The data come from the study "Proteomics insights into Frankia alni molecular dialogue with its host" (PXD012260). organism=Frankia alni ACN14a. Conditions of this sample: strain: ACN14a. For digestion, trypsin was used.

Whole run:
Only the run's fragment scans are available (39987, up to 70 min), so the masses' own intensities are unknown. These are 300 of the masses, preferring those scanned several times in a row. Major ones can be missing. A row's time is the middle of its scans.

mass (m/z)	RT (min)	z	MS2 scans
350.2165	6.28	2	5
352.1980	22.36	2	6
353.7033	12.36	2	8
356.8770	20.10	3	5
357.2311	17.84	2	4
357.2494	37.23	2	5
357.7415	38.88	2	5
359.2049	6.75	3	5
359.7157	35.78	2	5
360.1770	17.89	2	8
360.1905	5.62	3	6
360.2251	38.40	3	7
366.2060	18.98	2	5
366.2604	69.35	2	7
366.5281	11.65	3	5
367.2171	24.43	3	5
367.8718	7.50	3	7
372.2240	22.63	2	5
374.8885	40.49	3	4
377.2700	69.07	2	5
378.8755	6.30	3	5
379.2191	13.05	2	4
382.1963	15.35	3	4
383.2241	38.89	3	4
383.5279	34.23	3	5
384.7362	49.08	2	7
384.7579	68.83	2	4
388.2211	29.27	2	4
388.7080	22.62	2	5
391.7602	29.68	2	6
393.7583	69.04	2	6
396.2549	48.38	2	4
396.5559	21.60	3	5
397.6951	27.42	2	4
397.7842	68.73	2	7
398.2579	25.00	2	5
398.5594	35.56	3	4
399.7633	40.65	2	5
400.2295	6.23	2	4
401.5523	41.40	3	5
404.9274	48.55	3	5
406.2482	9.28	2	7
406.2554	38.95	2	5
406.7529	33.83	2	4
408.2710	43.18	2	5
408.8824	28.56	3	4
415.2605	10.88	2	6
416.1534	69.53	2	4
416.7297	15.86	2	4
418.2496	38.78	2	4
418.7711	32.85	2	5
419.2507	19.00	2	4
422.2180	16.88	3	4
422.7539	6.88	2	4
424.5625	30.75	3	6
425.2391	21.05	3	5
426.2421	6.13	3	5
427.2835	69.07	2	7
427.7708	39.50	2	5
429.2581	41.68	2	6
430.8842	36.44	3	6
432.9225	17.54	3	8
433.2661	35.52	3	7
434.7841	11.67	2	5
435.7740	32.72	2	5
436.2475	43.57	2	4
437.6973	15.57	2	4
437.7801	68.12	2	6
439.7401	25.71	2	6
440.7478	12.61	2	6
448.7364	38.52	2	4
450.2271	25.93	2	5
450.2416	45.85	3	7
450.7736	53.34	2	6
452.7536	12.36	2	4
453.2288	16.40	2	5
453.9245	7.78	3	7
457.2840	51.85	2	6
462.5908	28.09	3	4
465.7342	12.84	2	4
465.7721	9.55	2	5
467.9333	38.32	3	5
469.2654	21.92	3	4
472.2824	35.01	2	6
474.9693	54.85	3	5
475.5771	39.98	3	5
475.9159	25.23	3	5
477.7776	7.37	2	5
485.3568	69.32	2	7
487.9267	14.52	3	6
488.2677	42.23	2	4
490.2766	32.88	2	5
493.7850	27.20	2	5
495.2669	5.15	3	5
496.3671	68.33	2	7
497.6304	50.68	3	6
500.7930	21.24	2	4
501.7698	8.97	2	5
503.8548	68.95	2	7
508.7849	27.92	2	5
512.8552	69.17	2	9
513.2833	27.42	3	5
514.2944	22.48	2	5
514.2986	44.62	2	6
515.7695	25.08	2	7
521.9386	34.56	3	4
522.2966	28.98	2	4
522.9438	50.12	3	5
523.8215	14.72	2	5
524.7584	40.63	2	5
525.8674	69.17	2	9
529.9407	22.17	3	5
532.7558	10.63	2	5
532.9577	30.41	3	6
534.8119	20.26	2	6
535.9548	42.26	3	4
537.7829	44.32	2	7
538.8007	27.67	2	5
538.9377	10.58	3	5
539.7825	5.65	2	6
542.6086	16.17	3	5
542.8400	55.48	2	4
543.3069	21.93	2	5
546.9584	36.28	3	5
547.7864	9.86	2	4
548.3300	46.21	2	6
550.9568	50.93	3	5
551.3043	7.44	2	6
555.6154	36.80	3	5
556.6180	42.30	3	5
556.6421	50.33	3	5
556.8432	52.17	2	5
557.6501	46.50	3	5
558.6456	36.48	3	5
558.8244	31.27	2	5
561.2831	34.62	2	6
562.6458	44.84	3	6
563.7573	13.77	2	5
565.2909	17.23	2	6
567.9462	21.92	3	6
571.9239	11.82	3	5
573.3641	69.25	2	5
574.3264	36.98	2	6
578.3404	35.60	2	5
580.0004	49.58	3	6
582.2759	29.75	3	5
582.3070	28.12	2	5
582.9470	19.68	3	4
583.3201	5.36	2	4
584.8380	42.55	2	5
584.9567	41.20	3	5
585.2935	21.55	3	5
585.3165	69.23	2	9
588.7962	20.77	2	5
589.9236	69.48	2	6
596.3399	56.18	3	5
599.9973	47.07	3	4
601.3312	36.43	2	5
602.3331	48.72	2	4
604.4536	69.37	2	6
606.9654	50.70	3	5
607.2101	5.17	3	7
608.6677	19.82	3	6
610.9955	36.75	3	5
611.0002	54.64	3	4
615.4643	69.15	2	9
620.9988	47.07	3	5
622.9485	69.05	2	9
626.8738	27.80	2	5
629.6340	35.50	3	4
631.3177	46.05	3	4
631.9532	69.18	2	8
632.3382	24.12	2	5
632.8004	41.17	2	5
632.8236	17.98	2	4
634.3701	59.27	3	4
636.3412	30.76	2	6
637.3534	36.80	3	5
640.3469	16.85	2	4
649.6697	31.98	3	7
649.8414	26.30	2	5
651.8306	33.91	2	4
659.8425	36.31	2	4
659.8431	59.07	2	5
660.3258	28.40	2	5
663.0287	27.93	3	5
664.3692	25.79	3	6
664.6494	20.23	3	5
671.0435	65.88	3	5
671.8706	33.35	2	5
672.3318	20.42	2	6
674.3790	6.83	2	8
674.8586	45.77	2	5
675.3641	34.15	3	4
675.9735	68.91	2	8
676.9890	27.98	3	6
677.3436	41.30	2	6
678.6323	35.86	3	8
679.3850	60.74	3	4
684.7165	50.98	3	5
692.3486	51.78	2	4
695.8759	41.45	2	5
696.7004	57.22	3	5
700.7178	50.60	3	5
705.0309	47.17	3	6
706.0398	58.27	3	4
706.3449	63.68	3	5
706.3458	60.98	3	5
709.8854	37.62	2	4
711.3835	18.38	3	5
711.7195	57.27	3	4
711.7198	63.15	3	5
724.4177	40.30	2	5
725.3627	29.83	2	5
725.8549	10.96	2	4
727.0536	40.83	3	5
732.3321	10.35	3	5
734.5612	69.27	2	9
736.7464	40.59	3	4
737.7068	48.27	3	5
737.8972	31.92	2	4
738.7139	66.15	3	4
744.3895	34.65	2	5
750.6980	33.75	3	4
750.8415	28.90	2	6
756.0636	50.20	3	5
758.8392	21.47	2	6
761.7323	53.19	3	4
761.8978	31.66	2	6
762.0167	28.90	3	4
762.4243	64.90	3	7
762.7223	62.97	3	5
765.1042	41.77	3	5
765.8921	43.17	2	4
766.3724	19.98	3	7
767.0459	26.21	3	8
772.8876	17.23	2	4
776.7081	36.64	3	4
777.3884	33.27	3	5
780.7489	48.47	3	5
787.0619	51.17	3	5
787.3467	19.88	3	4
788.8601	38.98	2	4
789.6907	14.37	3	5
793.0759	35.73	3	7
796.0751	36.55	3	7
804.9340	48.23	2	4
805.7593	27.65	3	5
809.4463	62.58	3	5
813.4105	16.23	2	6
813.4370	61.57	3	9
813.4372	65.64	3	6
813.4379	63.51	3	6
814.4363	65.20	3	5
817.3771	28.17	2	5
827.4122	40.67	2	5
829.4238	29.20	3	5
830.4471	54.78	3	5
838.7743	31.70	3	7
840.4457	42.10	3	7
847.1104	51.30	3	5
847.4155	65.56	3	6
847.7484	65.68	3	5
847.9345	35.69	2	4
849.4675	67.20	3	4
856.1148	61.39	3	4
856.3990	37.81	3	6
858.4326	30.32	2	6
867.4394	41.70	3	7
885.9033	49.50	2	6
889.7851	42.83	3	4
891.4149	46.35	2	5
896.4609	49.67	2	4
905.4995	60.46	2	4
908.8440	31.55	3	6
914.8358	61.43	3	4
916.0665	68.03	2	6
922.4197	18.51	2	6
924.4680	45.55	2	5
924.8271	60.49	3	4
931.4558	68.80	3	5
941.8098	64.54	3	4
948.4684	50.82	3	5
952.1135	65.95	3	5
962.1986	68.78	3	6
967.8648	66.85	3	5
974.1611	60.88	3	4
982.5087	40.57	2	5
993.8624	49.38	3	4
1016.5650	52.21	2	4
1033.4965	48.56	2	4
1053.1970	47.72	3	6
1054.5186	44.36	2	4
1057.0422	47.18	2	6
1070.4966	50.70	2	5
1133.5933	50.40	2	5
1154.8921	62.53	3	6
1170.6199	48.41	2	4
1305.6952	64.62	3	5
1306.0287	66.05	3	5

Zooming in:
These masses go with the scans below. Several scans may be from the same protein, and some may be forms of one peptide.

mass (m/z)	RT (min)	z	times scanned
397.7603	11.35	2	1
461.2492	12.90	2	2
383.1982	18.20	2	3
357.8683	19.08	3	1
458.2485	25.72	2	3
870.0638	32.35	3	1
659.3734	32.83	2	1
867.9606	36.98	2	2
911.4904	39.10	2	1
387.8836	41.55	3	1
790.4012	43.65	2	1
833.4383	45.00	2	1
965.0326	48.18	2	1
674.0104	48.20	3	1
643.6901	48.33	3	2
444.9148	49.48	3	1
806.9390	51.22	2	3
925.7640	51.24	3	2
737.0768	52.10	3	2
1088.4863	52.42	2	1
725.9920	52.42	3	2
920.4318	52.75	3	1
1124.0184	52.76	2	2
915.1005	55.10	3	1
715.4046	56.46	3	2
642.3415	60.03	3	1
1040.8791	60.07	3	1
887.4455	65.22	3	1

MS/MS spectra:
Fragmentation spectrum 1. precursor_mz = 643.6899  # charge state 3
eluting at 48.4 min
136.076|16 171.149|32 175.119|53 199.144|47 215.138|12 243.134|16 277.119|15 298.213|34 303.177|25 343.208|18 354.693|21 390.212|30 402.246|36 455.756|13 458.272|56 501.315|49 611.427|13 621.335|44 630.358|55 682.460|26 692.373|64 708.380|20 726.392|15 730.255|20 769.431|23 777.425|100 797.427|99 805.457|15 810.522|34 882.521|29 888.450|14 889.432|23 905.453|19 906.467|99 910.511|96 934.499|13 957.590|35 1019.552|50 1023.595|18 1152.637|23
Peak assignments: y1 +R 175.119, y2 +Q 303.177, y3 +V 402.246, y4 +V 501.315, y5 +E 630.358, y6 +F 777.425, y7 +E 906.467, y8 +L 1019.552, b8 726.392, b9 +A 797.427, b10 +L 910.511, b10 2+ 455.756, b11 +L 1023.595, b12 +E 1152.637, y7-H2O 888.450, b8-H2O 708.380, b8-H2O 2+ 354.693, b9-H2O 2+ 390.212, a9 769.431, a10 882.521, VV-CO internal 171.149, VV internal 199.144, LE-CO internal 215.138, LE internal 243.134, EF internal 277.119, ALL internal 298.213
Proposed sequence: ARPVASGSALLEFEVVQR [very high, 99%]

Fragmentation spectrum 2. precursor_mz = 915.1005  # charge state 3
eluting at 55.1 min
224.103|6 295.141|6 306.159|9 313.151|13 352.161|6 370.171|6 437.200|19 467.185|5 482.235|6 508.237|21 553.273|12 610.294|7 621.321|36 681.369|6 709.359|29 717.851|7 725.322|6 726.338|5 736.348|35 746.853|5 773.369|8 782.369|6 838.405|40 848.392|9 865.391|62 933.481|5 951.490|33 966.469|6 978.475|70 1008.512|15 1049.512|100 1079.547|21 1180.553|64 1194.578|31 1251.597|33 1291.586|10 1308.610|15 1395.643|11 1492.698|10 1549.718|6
Peak assignments: y2 +MR 306.159, y3 +M 437.200, y4 +A 508.237, y5 +L 621.321, y6 +D 736.348, y7 +E 865.391, y8 +L 978.475, y9 +A 1049.512, y10 +M 1180.553, y11 +Q 1308.610, y12 +S 1395.643, y13 +P 1492.698, y13 2+ 746.853, y14 +G 1549.718, y25 3+ 848.392, b5 482.235, b6 +A 553.273, b7 +G 610.294, b8 +V 709.359, b9 +E 838.405, b10 +I 951.490, b11 +G 1008.512, b12 +A 1079.547, b13 +D 1194.578, b14 +G 1251.597, b17 2+ +PSQ 782.369, y11-NH3 1291.586, b10-H2O 933.481, b17-H2O 2+ 773.369, a8 681.369, PSQ-H2O internal 295.141, PSQ internal 313.151, GPSQ internal 370.171
Proposed sequence: LSGSHAGVEIGADGPSQMALEDLAMMR [very high, 99%]

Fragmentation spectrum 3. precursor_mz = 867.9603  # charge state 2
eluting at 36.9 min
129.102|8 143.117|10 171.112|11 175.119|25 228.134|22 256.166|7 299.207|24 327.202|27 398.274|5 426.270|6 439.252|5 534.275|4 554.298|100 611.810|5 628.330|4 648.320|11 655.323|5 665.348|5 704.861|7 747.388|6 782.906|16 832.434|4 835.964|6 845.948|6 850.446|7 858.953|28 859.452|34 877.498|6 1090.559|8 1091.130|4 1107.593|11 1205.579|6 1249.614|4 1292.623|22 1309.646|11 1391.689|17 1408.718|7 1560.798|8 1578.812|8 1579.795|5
Peak assignments: y1 +R 175.119, y5 665.348, y7 +LV 877.498, y9 +TE 1107.593, y9 2+ 554.298, y10 2+ +D 611.810, y11 +S 1309.646, y11 2+ 655.323, y12 +V 1408.718, y12 2+ 704.861, y14 2+ +GV 782.906, y15 2+ +V 832.434, b2 +AV 171.112, b3 +G 228.134, b4 +V 327.202, b5 +V 426.270, b7 +SD 628.330, b15 1560.798, y4-NH3 534.275, y5-NH3 648.320, y6-NH3 747.388, y9-NH3 1090.559, y10-NH3 1205.579, y11-NH3 1292.623, y12-NH3 1391.689, a2 143.117, a4 299.207, a5 398.274, p-H2O 2+ 858.953, p-NH3 2+ 859.452, VGV internal 256.166
Proposed sequence: AVGVVSDTELVNGYRR [very high, 99%]

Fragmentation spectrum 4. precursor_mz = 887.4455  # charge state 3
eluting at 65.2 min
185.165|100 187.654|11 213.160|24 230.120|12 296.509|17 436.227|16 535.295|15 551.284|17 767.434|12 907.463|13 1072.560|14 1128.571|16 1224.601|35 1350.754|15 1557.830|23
Peak assignments: none
Proposed sequence: not identified

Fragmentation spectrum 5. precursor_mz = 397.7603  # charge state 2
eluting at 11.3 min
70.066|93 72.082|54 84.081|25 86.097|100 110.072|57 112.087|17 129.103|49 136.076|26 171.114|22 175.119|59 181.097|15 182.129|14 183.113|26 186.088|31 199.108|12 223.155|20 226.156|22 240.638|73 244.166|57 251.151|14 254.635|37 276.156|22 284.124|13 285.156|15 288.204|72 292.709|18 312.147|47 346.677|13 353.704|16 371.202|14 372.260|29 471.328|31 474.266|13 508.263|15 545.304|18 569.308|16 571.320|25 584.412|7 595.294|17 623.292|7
Peak assignments: none
Proposed sequence: none found
A peptide near this m/z would explain some peaks: VRDHDPADIR, 3+, precursor 398.54. Ions: y1 175.119, y2 288.204, b3 371.202, y4 474.266, b4 508.263, y5 571.320, b5 623.292

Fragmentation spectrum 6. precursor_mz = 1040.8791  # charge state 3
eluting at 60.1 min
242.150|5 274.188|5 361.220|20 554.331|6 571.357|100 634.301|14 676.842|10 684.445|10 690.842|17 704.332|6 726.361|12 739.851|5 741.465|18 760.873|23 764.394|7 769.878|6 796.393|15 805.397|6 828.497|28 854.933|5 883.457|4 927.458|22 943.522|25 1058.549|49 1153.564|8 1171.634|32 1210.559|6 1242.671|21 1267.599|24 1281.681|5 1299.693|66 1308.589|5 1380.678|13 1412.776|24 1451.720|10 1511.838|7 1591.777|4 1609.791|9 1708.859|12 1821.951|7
Peak assignments: y2 +VR 274.188, y3 +S 361.220, y5 +PL 571.357, y6 +L 684.445, y7 +G 741.465, y8 +S 828.497, y9 +D 943.522, y10 +D 1058.549, y11 +L 1171.634, y12 +A 1242.671, y13 +G 1299.693, y14 +L 1412.776, y15 +V 1511.838, b7 764.394, b8 +Y 927.458, b10 +PE 1153.564, b12 +GG 1267.599, b12 2+ 634.301, b13 +L 1380.678, b13 2+ 690.842, b14 +A 1451.720, b14 2+ 726.361, b15 2+ +S 769.878, b16 +A 1609.791, b16 2+ 805.397, b17 +V 1708.859, b17 2+ 854.933, b18 +L 1821.951, y5-NH3 554.331, y13-H2O 1281.681, b15-H2O 2+ 760.873, b16-H2O 1591.777, b16-H2O 2+ 796.393, GLA internal 242.150
Proposed sequence: IVVAEDHYPEGGLASAVLGALDDSGLPLSVR [very high, 99%]

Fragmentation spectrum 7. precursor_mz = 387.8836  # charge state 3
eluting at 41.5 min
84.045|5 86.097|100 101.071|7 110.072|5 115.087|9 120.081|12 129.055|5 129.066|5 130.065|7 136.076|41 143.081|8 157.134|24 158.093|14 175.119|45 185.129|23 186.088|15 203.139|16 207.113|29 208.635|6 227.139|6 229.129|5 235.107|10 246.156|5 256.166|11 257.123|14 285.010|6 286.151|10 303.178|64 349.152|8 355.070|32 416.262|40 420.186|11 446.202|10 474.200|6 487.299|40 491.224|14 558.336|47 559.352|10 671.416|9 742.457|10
Peak assignments: y1 +R 175.119, y2 +A 246.156, y3 +G 303.178, y4 +L 416.262, y4 2+ 208.635, y5 +A 487.299, y6 +A 558.336, y7 +L 671.416, y8 +A 742.457, b2 +AY 235.107, b4 +GQ 420.186, b5 +A 491.224, y1-NH3 158.093, y2-NH3 229.129, y3-NH3 286.151, b5-NH3 474.200, a2 207.113, AA-CO internal 115.087, GA internal 129.066, AA internal 143.081, AL-CO internal 157.134, AL internal 185.129, GQ internal 186.088, ALA internal 256.166, GQA internal 257.123, YGQ internal 349.152, Imm-Q-NH3 84.045, Imm-L/I 86.097, Imm-Q 101.071, Imm-Y 136.076
Proposed sequence: AYGQALAALGAR [very high, 99%]

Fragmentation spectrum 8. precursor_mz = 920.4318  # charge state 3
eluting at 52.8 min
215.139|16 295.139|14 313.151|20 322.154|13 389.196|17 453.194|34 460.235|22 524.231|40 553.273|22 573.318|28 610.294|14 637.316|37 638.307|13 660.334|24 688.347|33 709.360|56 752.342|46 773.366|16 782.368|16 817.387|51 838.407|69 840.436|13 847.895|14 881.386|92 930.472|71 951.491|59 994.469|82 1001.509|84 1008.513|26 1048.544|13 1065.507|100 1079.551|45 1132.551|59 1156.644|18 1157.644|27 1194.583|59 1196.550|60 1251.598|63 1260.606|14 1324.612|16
Relative to scan 2, this peptide measures about 15.99 Da heavier. Recurring here: scan 2's b8, b9, b10, b11, b12, b13, b14 and b17 2+. Shifted by that mass: scan 2's y2 to 322.154, y3 to 453.194, y4 to 524.231, y5 to 637.316, y6 to 752.342.
Peak assignments: y2 +M(+15.99)R 322.154, y3 +M 453.194, y4 +A 524.231, y5 +L 637.316, y6 +D 752.342, y7 +E 881.386, y8 +L 994.469, y9 +A 1065.507, y10 +M 1196.550, y11 +Q 1324.612, b6 553.273, b7 +G 610.294, b8 +V 709.360, b9 +E 838.407, b10 +I 951.491, b11 +G 1008.513, b12 +A 1079.551, b13 +D 1194.583, b14 +G 1251.598, b17 2+ +PSQ 782.368, b18 2+ +M 847.895, y3-CH4SO 389.196, y4-CH4SO 460.235, y5-CH4SO 573.318, y6-CH4SO 688.347, y7-CH4SO 817.387, y8-CH4SO 930.472, y9-CH4SO 1001.509, y10-CH4SO 1132.551, y11-CH4SO 1260.606, b17-H2O 2+ 773.366, PSQ-H2O internal 295.139, PSQ internal 313.151
Proposed sequence: LSGSHAGVEIGADGPSQMALEDLAMM(+15.99)R [high, 85%] / LSGSHAGVEIGADGPSQMALEDLAM(+15.99)MR [very low, 15%]

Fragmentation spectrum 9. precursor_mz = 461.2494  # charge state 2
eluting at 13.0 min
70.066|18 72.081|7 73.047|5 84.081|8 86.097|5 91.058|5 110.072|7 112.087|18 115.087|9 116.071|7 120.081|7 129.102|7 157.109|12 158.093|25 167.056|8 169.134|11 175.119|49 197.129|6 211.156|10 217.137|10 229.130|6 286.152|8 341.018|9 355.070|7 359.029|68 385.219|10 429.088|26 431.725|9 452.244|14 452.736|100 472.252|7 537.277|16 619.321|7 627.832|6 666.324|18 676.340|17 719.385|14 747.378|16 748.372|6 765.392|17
Peak assignments: y1 +R 175.119, y5 537.277, y6 +E 666.324, y7 +V 765.392, b3 +RVE 385.219, b4 +S 472.252, b5 +F 619.321, b6 +G 676.340, b7 +A 747.378, y1-H2O 157.109, y1-NH3 158.093, y2-NH3 229.130, y3-NH3 286.152, y7-NH3 748.372, a7 719.385, p-H2O 2+ 452.244, p-NH3 2+ 452.736, Imm-V 72.081, Imm-R-NH3 112.087, Imm-F 120.081
Proposed sequence: RVESFGAR [very high, 99%]

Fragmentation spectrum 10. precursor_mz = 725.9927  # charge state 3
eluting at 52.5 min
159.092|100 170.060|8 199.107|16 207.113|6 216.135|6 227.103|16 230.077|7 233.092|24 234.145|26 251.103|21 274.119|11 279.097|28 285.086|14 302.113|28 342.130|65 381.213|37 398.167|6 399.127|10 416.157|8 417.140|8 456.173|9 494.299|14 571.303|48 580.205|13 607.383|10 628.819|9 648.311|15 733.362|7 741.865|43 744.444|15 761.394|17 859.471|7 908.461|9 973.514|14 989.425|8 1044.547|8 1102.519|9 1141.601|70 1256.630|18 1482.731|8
Peak assignments: y2 +SK 234.145, y3 +F 381.213, y4 +I 494.299, y5 +L 607.383, y6 +H 744.444, y7 +D 859.471, y8 +N 973.514, y9 +A 1044.547, y10 +P 1141.601, y10 2+ 571.303, y11 +D 1256.630, y11 2+ 628.819, y13 +PE 1482.731, y13 2+ 741.865, b2 +YD 279.097, b4 +WD 580.205, y2-H2O 216.135, a2 251.103, PE-CO internal 199.107, PE internal 227.103, DN internal 230.077, DW-CO internal 274.119, DW internal 302.113, PED internal 342.130, DPAN internal 398.167, WDN internal 416.157, DWD internal 417.140, DNPE internal 456.173, PANDHL internal 648.311, Imm-W 159.092
Proposed sequence: YDWDNPEDPANDHLIFSK [very high, 99%]

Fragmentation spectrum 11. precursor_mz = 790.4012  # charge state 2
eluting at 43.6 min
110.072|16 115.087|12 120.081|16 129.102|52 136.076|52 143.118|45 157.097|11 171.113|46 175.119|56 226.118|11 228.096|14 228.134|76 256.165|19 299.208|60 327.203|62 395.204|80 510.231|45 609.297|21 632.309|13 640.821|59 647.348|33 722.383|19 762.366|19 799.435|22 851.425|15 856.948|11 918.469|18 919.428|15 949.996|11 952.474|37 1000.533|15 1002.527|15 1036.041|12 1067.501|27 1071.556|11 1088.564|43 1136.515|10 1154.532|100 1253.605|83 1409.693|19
Against scan 3, this peptide measures about 155.12 Da lighter. Shared peaks include that scan's b2, b3, b4 and y1. Shifted by that mass: that scan's y5 to 510.231 (y4 here), y7 to 722.383 (y6 here), y9 to 952.474 (y8 here), y11 to 1154.532 (y10 here), y12 to 1253.605 (y11 here).
Peak assignments: y1 +R 175.119, y3 +GY 395.204, y4 +N(+0.98) 510.231, y5 +V 609.297, y6 +L 722.383, y7 +E 851.425, y8 +T 952.474, y9 +D 1067.501, y10 +S 1154.532, y11 +V 1253.605, y13 +GV 1409.693, b2 +AV 171.113, b3 +G 228.134, b4 +V 327.203, y10-H2O 1136.515, a2 143.118, a4 299.208, VG-CO internal 129.102, VG internal 157.097, VGV internal 256.165, Imm-Y 136.076
Proposed sequence: AVGVVSDTELVN(+0.98)GYR [very high, 99%]

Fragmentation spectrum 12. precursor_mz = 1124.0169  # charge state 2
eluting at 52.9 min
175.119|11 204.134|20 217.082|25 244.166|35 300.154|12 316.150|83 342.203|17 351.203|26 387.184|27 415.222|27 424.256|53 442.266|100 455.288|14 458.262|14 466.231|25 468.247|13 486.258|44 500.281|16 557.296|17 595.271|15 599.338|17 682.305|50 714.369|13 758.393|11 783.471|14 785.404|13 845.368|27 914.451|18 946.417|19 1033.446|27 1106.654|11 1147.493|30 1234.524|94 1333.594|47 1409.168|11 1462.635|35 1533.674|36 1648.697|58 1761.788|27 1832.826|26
Peak assignments: y2 +GK 204.134, y3 +F 351.203, y4 +D 466.231, y5 +E 595.271, y6 +S 682.305, y7 +Y 845.368, y8 +T 946.417, y9 +S 1033.446, y10 +N 1147.493, y11 +S 1234.524, y12 +V 1333.594, y13 +E 1462.635, y14 +A 1533.674, y15 +D 1648.697, y16 +L 1761.788, y17 +A 1832.826, b2 +TD 217.082, b3 +V 316.150, b4 +V 415.222, b5 +A 486.258, b6 +L 599.338, b7 +D 714.369, b8 +A 785.404, b9 +E 914.451, b5-H2O 468.247, a5 458.262, ALD internal 300.154
Proposed sequence: TDVVALDAEVSNSTYSEDFGK [very high, 99%]

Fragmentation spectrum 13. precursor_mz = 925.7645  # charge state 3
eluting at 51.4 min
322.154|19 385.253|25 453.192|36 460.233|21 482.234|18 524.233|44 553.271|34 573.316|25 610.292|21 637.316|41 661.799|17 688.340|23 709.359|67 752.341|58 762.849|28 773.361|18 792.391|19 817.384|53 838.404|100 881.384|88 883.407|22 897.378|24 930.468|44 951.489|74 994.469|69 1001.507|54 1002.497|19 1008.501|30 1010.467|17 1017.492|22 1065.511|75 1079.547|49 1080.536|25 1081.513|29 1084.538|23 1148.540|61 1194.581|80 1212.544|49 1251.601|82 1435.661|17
Relative to scan 8, the neutral mass is about 16.00 Da heavier. Recurring here: scan 8's y2, y3, y4, y5, y6, y7, y8 and y9. Moved by the same mass: that scan's y10 to 1212.544.
Peak assignments: y2 +M(+15.99)R 322.154, y3 +M 453.192, y4 +A 524.233, y5 +L 637.316, y6 +D 752.341, y7 +E 881.384, y8 +L 994.469, y9 +A 1065.511, y10 +M(+15.99) 1212.544, y13 2+ +PSQ 762.849, b5 482.234, b6 +A 553.271, b7 +G 610.292, b8 +V 709.359, b9 +E 838.404, b10 +I 951.489, b11 +G 1008.501, b12 +A 1079.547, b13 +D 1194.581, b14 +G 1251.601, b16 +PS 1435.661, y4-CH4SO 460.233, y5-CH4SO 573.316, y6-CH4SO 688.340, y7-CH4SO 817.384, y8-CH4SO 930.468, y9-CH4SO 1001.507, y10-CH4SO 1148.540, y11-H2O 2+ 661.799, b17-H2O 2+ 773.361
Proposed sequence: LSGSHAGVEIGADGPSQM(+15.99)ALEDLAMM(+15.99)R [moderate, 80%] / LSGSHAGVEIGADGPSQM(+15.99)ALEDLAM(+15.99)MR [very low, 20%]

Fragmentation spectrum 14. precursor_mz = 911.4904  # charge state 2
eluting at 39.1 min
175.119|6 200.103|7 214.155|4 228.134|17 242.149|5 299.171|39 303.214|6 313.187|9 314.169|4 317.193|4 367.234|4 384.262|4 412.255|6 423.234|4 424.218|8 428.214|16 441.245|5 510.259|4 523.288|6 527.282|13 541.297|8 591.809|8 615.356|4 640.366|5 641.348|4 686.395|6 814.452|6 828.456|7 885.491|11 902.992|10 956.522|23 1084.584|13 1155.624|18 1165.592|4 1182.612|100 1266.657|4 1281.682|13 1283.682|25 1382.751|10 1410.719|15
Peak assignments: y1 +R 175.119, y2 +K 303.214, y7 828.456, y9 +GA 956.522, y11 +PE 1182.612, y11 2+ 591.809, y12 +V 1281.682, y12 2+ 641.348, y13 +E 1410.719, b2 +IN 228.134, b3 +A 299.171, b4 +I 412.255, b5 +E 541.297, b6 +V 640.366, y8-H2O 2+ 441.245, y11-NH3 1165.592, b5-H2O 523.288, a4 384.262, AIE internal 314.169, NAIE internal 428.214
Proposed sequence: INAIEVPEGAGPELEKR [very high, 99%]

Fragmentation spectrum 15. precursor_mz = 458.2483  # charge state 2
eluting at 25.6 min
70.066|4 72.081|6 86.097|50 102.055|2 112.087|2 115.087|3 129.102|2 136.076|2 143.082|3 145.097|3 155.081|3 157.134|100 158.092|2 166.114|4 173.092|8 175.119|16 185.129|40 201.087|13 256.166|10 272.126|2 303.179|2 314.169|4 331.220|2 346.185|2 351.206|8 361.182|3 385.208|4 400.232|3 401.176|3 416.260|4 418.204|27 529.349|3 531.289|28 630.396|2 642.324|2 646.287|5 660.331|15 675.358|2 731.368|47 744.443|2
Peak assignments: y1 +R 175.119, y3 +GE 361.182, y4 +G 418.204, y5 +L 531.289, y6 +E 660.331, y7 +A 731.368, b2 +AI 185.129, b3 +A 256.166, b4 +E 385.208, y1-NH3 158.092, y4-NH3 401.176, y6-H2O 642.324, a2 157.134, AE-CO internal 173.092, AE internal 201.087, IAE internal 314.169, Imm-L/I 86.097, Imm-E 102.055, Imm-R-NH3 112.087
Proposed sequence: AIAELGGER [high, 95%] / LAAELGADR [very low, 5%]

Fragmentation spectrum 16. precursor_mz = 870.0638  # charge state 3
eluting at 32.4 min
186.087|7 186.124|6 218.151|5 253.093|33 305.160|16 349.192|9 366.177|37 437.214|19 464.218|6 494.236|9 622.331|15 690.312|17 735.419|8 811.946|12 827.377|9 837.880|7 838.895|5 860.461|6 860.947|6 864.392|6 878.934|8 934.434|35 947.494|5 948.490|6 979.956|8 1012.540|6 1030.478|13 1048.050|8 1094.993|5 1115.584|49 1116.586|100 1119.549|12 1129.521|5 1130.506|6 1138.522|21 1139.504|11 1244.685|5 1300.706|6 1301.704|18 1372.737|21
Peak assignments: y2 +AK 218.151, y3 +M 349.192, y4 +D 464.218, y6 +PE 690.312, y8 +PF 934.434, y10 +GK 1119.549, y15 2+ 878.934, y17 2+ +SD 979.956, y18 2+ +T 1030.478, y19 2+ +E 1094.993, y20 2+ +S 1138.522, y22 3+ +GF 827.377, b3 +GAG 186.087, b16 2+ 837.880, b21 2+ 1130.506, y20-H2O 2+ 1129.521, p-NH3 3+ 864.392
Proposed sequence: GAGFSETSDKEGWHGKPFPEDMAK [very high, 99%]

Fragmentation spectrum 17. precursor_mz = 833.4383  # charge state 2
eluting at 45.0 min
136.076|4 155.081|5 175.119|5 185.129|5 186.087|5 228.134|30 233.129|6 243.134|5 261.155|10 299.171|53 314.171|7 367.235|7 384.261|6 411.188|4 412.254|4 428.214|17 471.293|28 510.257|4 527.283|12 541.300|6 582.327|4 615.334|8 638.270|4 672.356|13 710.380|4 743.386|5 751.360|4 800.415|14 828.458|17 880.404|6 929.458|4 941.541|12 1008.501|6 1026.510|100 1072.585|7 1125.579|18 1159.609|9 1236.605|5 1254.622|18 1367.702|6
Compared with scan 14, the neutral mass is about 156.10 Da lighter. Shared peaks include scan 14's b2, b3, b4 and b5. Moved by the same mass: that scan's y7 to 672.356 (y6 here), y9 to 800.415 (y8 here), y11 to 1026.510 (y10 here), y12 to 1125.579 (y11 here), y13 to 1254.622 (y12 here).
Peak assignments: y5 615.334, y6 +G 672.356, y8 +GA 800.415, y9 +E 929.458, y10 +P 1026.510, y11 +V 1125.579, y12 +E 1254.622, y13 +I 1367.702, b2 +IN 228.134, b3 +A 299.171, b4 +I 412.254, b5 +E 541.300, y10-H2O 1008.501, y12-H2O 1236.605, a4 384.261, GP internal 155.081, AI internal 185.129, NA internal 186.087, IE internal 243.134, AIE internal 314.171, NAIE internal 428.214
Proposed sequence: INAIEVPEGAGPELEK [very high, 99%]
Probably co-isolated: STGPYSMITQQPLGGK, 2+, precursor 832.92. Ions: y3 261.155, y5 471.293, y8 828.458, y9 941.541, y10 1072.585, y11 1159.609

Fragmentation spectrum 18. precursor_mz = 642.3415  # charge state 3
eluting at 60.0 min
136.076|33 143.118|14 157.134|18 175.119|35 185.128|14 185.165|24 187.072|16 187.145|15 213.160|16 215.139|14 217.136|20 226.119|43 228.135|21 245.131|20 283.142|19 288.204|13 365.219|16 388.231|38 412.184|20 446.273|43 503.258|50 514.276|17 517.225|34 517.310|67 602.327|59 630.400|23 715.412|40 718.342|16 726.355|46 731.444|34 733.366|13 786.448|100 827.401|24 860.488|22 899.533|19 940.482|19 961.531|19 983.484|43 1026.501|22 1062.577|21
Peak assignments: y1 +R 175.119, y3 +VN 388.231, y4 +D 503.258, y5 +V 602.327, y6 +I 715.412, y7 +A 786.448, y8 +I 899.533, b9 1026.501, Imm-Y 136.076
Proposed sequence: ASYYNLSNLIAIVDVNR [high, 90%]

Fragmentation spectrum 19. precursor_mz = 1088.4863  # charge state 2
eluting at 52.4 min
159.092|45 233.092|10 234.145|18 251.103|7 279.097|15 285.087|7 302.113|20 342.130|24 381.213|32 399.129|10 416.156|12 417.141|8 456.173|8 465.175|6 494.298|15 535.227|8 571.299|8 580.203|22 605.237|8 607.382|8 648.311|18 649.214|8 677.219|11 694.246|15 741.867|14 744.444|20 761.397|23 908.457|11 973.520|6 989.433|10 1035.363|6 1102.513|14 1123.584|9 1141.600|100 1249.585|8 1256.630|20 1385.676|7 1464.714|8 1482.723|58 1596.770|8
Same neutral mass as scan 10, at another charge and at about the same time. Recurring here: that scan's y5, y6, y8, y10, y10 2+, y11, y13 and y13 2+.
Peak assignments: y2 +SK 234.145, y3 +F 381.213, y4 +I 494.298, y5 +L 607.382, y6 +H 744.444, y8 +ND 973.520, y10 +PA 1141.600, y10 2+ 571.299, y11 +D 1256.630, y12 +E 1385.676, y13 +P 1482.723, y13 2+ 741.867, y14 +N 1596.770, b2 +YD 279.097, b3 +W 465.175, b4 +D 580.203, b5 +N 694.246, b8 +PED 1035.363, y10-H2O 1123.584, y13-H2O 1464.714, b5-NH3 677.219, a2 251.103, DW internal 302.113, PED internal 342.130, WDN internal 416.156, DWD internal 417.141, DNPE internal 456.173, PANDH internal 535.227, PANDHL internal 648.311, Imm-W 159.092
Proposed sequence: YDWDNPEDPANDHLIFSK [very high, 99%]

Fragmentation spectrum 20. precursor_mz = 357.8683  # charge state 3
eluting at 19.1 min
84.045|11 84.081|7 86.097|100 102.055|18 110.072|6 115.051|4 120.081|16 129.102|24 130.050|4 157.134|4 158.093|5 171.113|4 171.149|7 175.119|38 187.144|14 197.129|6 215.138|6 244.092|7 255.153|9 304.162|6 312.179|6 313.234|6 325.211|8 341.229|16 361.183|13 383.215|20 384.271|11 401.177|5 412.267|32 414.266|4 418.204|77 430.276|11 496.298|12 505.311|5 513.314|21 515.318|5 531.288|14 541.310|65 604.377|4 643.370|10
Compared with scan 15, this peptide measures about 156.10 Da heavier. Recurring here: scan 15's y1, y3, y4 and y5. Shifted by that mass: that scan's b2 to 341.229 (b3 here), b3 to 412.267 (b4 here), b4 to 541.310 (b5 here).
Peak assignments: y1 +R 175.119, y2 +E 304.162, y3 +G 361.183, y4 +G 418.204, y5 +L 531.288, b3 +RAI 341.229, b4 +A 412.267, b5 +E 541.310, y1-NH3 158.093, y4-NH3 401.177, a3 313.234, a4 384.271, a5 513.314, GG internal 115.051, LG internal 171.113, GGE internal 244.092, Imm-E-H2O 84.045, Imm-L/I 86.097, Imm-E 102.055
Proposed sequence: RAIAELGGER [very high, 99%]

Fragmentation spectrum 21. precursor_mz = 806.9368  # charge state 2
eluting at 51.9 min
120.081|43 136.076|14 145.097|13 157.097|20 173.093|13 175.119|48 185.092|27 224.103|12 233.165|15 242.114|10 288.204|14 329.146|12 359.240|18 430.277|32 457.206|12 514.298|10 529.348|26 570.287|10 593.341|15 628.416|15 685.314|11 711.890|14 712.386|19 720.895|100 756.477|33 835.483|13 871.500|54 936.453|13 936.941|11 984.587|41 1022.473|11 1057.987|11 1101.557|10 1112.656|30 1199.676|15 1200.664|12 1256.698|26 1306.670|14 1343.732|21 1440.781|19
Peak assignments: y1 +R 175.119, y2 +I 288.204, y3 +A 359.240, y4 +A 430.277, y5 +V 529.348, y6 +V 628.416, y7 +Q 756.477, y8 +D 871.500, y9 +L 984.587, y11 +SQ 1199.676, y12 +G 1256.698, y13 +S 1343.732, y14 +P 1440.781, y14 2+ 720.895, b2 +AT 173.093, y14-H2O 2+ 711.890, y14-NH3 2+ 712.386, a2 145.097, PS-CO internal 157.097, PS internal 185.092, PSG-H2O internal 224.103, PSG internal 242.114, PSGS internal 329.146, PSGSQ internal 457.206, PSGSQL internal 570.287
Proposed sequence: ATPSGSQLDQVVAAIR [very high, 99%]

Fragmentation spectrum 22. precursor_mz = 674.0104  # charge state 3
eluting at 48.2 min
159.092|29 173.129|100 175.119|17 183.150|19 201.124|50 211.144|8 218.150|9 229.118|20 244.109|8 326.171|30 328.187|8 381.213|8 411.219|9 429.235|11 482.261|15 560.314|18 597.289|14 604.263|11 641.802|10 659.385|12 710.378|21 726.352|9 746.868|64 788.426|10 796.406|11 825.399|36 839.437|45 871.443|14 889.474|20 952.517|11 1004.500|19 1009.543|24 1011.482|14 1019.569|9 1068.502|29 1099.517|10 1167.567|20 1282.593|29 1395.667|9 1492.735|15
Peak assignments: y2 +AK 218.150, y3 +Y 381.213, y4 +T 482.261, y5 +D 597.289, y6 +L 710.378, y7 +D 825.399, y8 +W 1011.482, y9 +G 1068.502, b8 839.437, b9 +L 952.517, b10 +G 1009.543, y2-NH3 201.124, b8-H2O 2+ 411.219, Imm-W 159.092
Proposed sequence: LGQRGPTELGWDLDTYAK [very high, 99%]
Probably co-isolated: TVLDVPLDYDTEVGEAKR, 3+, precursor 674.01. Ions: y1 175.119, b4 429.235, y5 560.314, y6 659.385, y7 788.426, y8 889.474, y9 1004.500, y10 1167.567, y11 1282.593, y12 1395.667, y13 1492.735

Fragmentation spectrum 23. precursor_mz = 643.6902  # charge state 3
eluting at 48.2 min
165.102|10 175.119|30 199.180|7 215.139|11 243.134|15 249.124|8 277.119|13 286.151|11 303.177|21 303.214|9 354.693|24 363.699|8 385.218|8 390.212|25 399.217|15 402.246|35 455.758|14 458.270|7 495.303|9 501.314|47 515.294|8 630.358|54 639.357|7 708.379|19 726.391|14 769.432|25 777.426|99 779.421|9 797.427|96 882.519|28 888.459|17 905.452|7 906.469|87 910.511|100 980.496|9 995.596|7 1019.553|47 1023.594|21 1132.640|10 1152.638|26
Same precursor as scan 1 and at about the same time. Shared peaks include scan 1's y1, y2, y3, y4, y5, y6, y7 and y8.
Peak assignments: y1 +R 175.119, y2 +Q 303.177, y3 +V 402.246, y4 +V 501.314, y5 +E 630.358, y6 +F 777.426, y7 +E 906.469, y8 +L 1019.553, y9 +L 1132.640, b5 495.303, b7 +SG 639.357, b8 +S 726.391, b8 2+ 363.699, b9 +A 797.427, b9 2+ 399.217, b10 +L 910.511, b10 2+ 455.758, b11 +L 1023.594, b12 +E 1152.638, y2-NH3 286.151, y3-NH3 385.218, y7-H2O 888.459, b8-H2O 708.379, b8-H2O 2+ 354.693, b9-H2O 779.421, b9-H2O 2+ 390.212, a9 769.432, a10 882.519, a11 995.596, LE-CO internal 215.139, LE internal 243.134, EF-CO internal 249.124, EF internal 277.119
Proposed sequence: ARPVASGSALLEFEVVQR [very high, 99%]

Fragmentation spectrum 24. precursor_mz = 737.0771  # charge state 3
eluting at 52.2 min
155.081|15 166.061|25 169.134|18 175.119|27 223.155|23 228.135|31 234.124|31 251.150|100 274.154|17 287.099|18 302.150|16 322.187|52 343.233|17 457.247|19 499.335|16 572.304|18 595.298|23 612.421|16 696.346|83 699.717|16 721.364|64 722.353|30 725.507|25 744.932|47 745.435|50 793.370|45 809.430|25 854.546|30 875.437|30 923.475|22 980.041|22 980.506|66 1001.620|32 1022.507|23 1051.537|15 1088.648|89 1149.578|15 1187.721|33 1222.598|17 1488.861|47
Peak assignments: y3 +PVK 343.233, y4 +R 499.335, y5 +L 612.421, y6 +L 725.507, y7 +E 854.546, y8 +F 1001.620, y9 +S 1088.648, y10 +V 1187.721, y13 +PGF 1488.861, y13 2+ 744.932, y18 2+ 980.041, b2 +LH 251.150, b3 +A 322.187, b7 721.364, b9 +PG 875.437, b10 +F 1022.507, a2 223.155, PG internal 155.081, PGF internal 302.150, y13 2+ isotope 745.435
Proposed sequence: LHAVDGQPGFVSFELLRPVK [very high, 99%]

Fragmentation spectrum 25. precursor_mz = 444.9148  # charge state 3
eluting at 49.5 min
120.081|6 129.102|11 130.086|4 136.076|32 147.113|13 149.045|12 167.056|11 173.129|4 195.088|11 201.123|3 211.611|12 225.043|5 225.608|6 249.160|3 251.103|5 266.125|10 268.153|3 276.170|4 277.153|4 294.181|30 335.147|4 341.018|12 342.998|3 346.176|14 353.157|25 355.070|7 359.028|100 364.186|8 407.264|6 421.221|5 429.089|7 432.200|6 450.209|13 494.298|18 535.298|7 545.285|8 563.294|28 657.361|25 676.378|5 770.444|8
Peak assignments: y1 +K 147.113, y2 +F 294.181, y3 +I 407.264, y4 +S 494.298, y5 +Y 657.361, y6 +I 770.444, b2 +GH 195.088, b3 +A 266.125, b4 +S 353.157, b5 +P 450.209, b5 2+ 225.608, b6 +L 563.294, b7 +I 676.378, y1-H2O 129.102, y1-NH3 130.086, y2-H2O 276.170, y2-NH3 277.153, b4-H2O 335.147, b5-H2O 432.200, b6-H2O 545.285, a6 535.298, SI-CO internal 173.129, SI internal 201.123, YS internal 251.103, IYS-H2O internal 346.176, IYS internal 364.186, Imm-F 120.081, Imm-Y 136.076
Proposed sequence: GHASPLIYSIFK [very high, 99%]

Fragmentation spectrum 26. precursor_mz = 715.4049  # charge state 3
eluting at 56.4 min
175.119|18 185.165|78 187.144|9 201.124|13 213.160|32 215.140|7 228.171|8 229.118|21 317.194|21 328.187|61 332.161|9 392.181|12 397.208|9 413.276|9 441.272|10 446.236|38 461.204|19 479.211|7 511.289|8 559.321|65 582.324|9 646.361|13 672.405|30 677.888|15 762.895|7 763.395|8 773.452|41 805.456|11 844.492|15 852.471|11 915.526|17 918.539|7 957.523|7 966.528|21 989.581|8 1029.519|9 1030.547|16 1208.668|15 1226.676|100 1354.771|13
Peak assignments: y1 +R 175.119, y3 +AA 317.194, y4 +E 446.236, y5 +L 559.321, y6 +L 672.405, y7 +T 773.452, y8 +A 844.492, y9 +A 915.526, y10 +D 1030.547, y12 +PV 1226.676, y13 +K 1354.771, y13 2+ 677.888, y16 2+ +YSV 852.471, y18 2+ +DL 966.528, b2 +VI 213.160, b3 +D 328.187, b4 +L 441.272, b8 918.539, y12-H2O 1208.668, y18-H2O 2+ 957.523, a2 185.165, a4 413.276, TL-CO internal 187.144, ID-CO internal 201.124, TL internal 215.140, VK internal 228.171, ID internal 229.118, DLY internal 392.181, DLYS internal 479.211
Proposed sequence: VIDLYSVKPVDAATLLEAAR [very high, 99%]

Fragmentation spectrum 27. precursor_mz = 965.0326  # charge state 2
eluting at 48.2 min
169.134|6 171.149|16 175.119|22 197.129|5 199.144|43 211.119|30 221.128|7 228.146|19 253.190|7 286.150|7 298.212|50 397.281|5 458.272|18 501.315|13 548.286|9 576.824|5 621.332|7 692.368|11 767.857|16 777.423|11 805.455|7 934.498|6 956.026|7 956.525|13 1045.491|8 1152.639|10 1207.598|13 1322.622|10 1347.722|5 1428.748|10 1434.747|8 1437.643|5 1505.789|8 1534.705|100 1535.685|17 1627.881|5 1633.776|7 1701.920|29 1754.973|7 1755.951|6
Same neutral mass as scan 23, at another charge and at about the same time. The peaks in common include that scan's b12, y1, y4 and y6.
Peak assignments: y1 +R 175.119, y4 +VVQ 501.315, y6 +FE 777.423, y12 1347.722, y13 +S 1434.747, y14 +A 1505.789, y16 +PV 1701.920, b2 +AR 228.146, b12 1152.639, b12 2+ 576.824, b14 +FE 1428.748, y2-NH3 286.150, b2-NH3 211.119, p-H2O 2+ 956.026, p-NH3 2+ 956.525
Proposed sequence: ARPVASGSALLEFEVVQR [high, 90%]
Probably co-isolated: VVVVPDDGSEEIAYPVSR, 2+, precursor 965.99. Ions: b2 199.144, b3 298.212, b4 397.281, y4 458.272, y5 621.332, y7 805.455, y8 934.498, y11 1207.598, y12 1322.622, y13 1437.643, y14 1534.705, y15 1633.776

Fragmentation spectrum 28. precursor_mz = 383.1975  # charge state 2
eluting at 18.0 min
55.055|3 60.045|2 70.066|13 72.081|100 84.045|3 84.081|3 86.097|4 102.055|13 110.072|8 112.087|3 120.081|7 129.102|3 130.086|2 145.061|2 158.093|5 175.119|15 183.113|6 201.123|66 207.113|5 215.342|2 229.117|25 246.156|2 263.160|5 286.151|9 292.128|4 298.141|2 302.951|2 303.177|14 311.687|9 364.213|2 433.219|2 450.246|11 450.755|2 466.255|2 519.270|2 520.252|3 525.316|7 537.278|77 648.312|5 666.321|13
Compared with scan 9, this peptide measures about 156.10 Da lighter. Recurring here: scan 9's y1, y5 and y6. Moved by the same mass: that scan's b3 to 229.117 (b2 here).
Peak assignments: y1 +R 175.119, y2 +A 246.156, y3 +G 303.177, y4 +F 450.246, y5 +S 537.278, y6 +E 666.321, b2 +VE 229.117, y1-NH3 158.093, y3-NH3 286.151, y4-NH3 433.219, y5-H2O 519.270, y5-NH3 520.252, y6-H2O 648.312, b3-H2O 298.141, a2 201.123, SFG internal 292.128, Imm-S 60.045, Imm-V 72.081, Imm-E-H2O 84.045, Imm-E 102.055, Imm-R-NH3 112.087, Imm-F 120.081
Proposed sequence: VESFGAR [very high, 99%]

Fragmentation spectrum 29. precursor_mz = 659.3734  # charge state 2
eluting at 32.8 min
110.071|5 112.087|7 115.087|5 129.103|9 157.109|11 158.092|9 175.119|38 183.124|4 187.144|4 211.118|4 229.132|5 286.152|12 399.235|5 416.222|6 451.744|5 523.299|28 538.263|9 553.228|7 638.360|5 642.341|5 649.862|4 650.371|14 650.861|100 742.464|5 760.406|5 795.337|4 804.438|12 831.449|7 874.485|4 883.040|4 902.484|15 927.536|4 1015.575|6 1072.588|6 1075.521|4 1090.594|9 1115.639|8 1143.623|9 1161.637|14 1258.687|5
Peak assignments: y1 +R 175.119, y8 742.464, y10 +GQ 927.536, y11 +Y 1090.594, y12 +A 1161.637, b7 760.406, b8 +A 831.449, b8 2+ 416.222, b9 +A 902.484, b9 2+ 451.744, b10 +L 1015.575, b11 +G 1072.588, b12 +A 1143.623, y1-H2O 157.109, y1-NH3 158.092, y2-NH3 229.132, y3-NH3 286.152, y4-NH3 399.235, b2-NH3 211.118, a9 874.485, a12 1115.639, p-H2O 2+ 650.371, p-NH3 2+ 650.861, Imm-R-NH3 112.087
Proposed sequence: RAYGQALAALGAR [very high, 99%]

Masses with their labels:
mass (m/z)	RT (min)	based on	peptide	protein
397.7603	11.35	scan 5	no label	-
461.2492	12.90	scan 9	RVESFGAR	tktB
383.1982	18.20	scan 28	VESFGAR	tktB
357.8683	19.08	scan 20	RAIAELGGER	tktB
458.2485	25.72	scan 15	AIAELGGER	tktB
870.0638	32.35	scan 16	GAGFSETSDKEGWHGKPFPEDMAK	tktB
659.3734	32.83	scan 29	RAYGQALAALGAR	tktB
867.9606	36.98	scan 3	AVGVVSDTELVNGYRR	tktB
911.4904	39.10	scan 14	INAIEVPEGAGPELEKR	ABM domain-containing protein (Q0RQ12)
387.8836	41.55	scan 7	AYGQALAALGAR	tktB
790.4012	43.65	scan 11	AVGVVSDTELVN(+0.98)GYR	tktB
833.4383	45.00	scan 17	INAIEVPEGAGPELEK	ABM domain-containing protein (Q0RQ12)
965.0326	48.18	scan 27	ARPVASGSALLEFEVVQR	ABM domain-containing protein (Q0RQ12)
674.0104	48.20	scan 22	LGQRGPTELGWDLDTYAK	tktB
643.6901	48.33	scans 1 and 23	ARPVASGSALLEFEVVQR	ABM domain-containing protein (Q0RQ12)
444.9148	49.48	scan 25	GHASPLIYSIFK	tktB
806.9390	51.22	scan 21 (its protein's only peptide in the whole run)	ATPSGSQLDQVVAAIR	Uncharacterized protein (Q0RMF9) (rests on one peptide)
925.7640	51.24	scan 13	LSGSHAGVEIGADGPSQM(+15.99)ALEDLAMM(+15.99)R (site uncertain)	tktB
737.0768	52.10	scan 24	LHAVDGQPGFVSFELLRPVK	ABM domain-containing protein (Q0RQ12)
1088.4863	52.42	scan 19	YDWDNPEDPANDHLIFSK	tktB
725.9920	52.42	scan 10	YDWDNPEDPANDHLIFSK	tktB
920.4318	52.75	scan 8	LSGSHAGVEIGADGPSQMALEDLAMM(+15.99)R (site uncertain)	tktB
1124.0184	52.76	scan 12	TDVVALDAEVSNSTYSEDFGK	tktB
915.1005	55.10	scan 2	LSGSHAGVEIGADGPSQMALEDLAMMR	tktB
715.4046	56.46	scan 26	VIDLYSVKPVDAATLLEAAR	tktB
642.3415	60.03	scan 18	ASYYNLSNLIAIVDVNR	tktB
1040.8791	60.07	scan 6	IVVAEDHYPEGGLASAVLGALDDSGLPLSVR	tktB
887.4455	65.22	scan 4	no label	-

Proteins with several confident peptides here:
- Scans 1, 14, 17, 23, 24 and 27: 4 peptides of ABM domain-containing protein (FRAAL1712, Q0RQ12). These scans cover residues 6-22, 27-46 and 80-97 of its 104 residues.
- Scans 2, 3, 6, 7, 8, 9, 10, 11, 12, 13, 15, 16, 18, 19, 20, 22, 25, 26, 28 and 29: 17 peptides of Transketolase (TK) (tktB, Q0RP63). These scans cover residues 17-62, 130-172, 207-240, 279-312, 370-396, 489-508 and 514-544 of its 580 residues.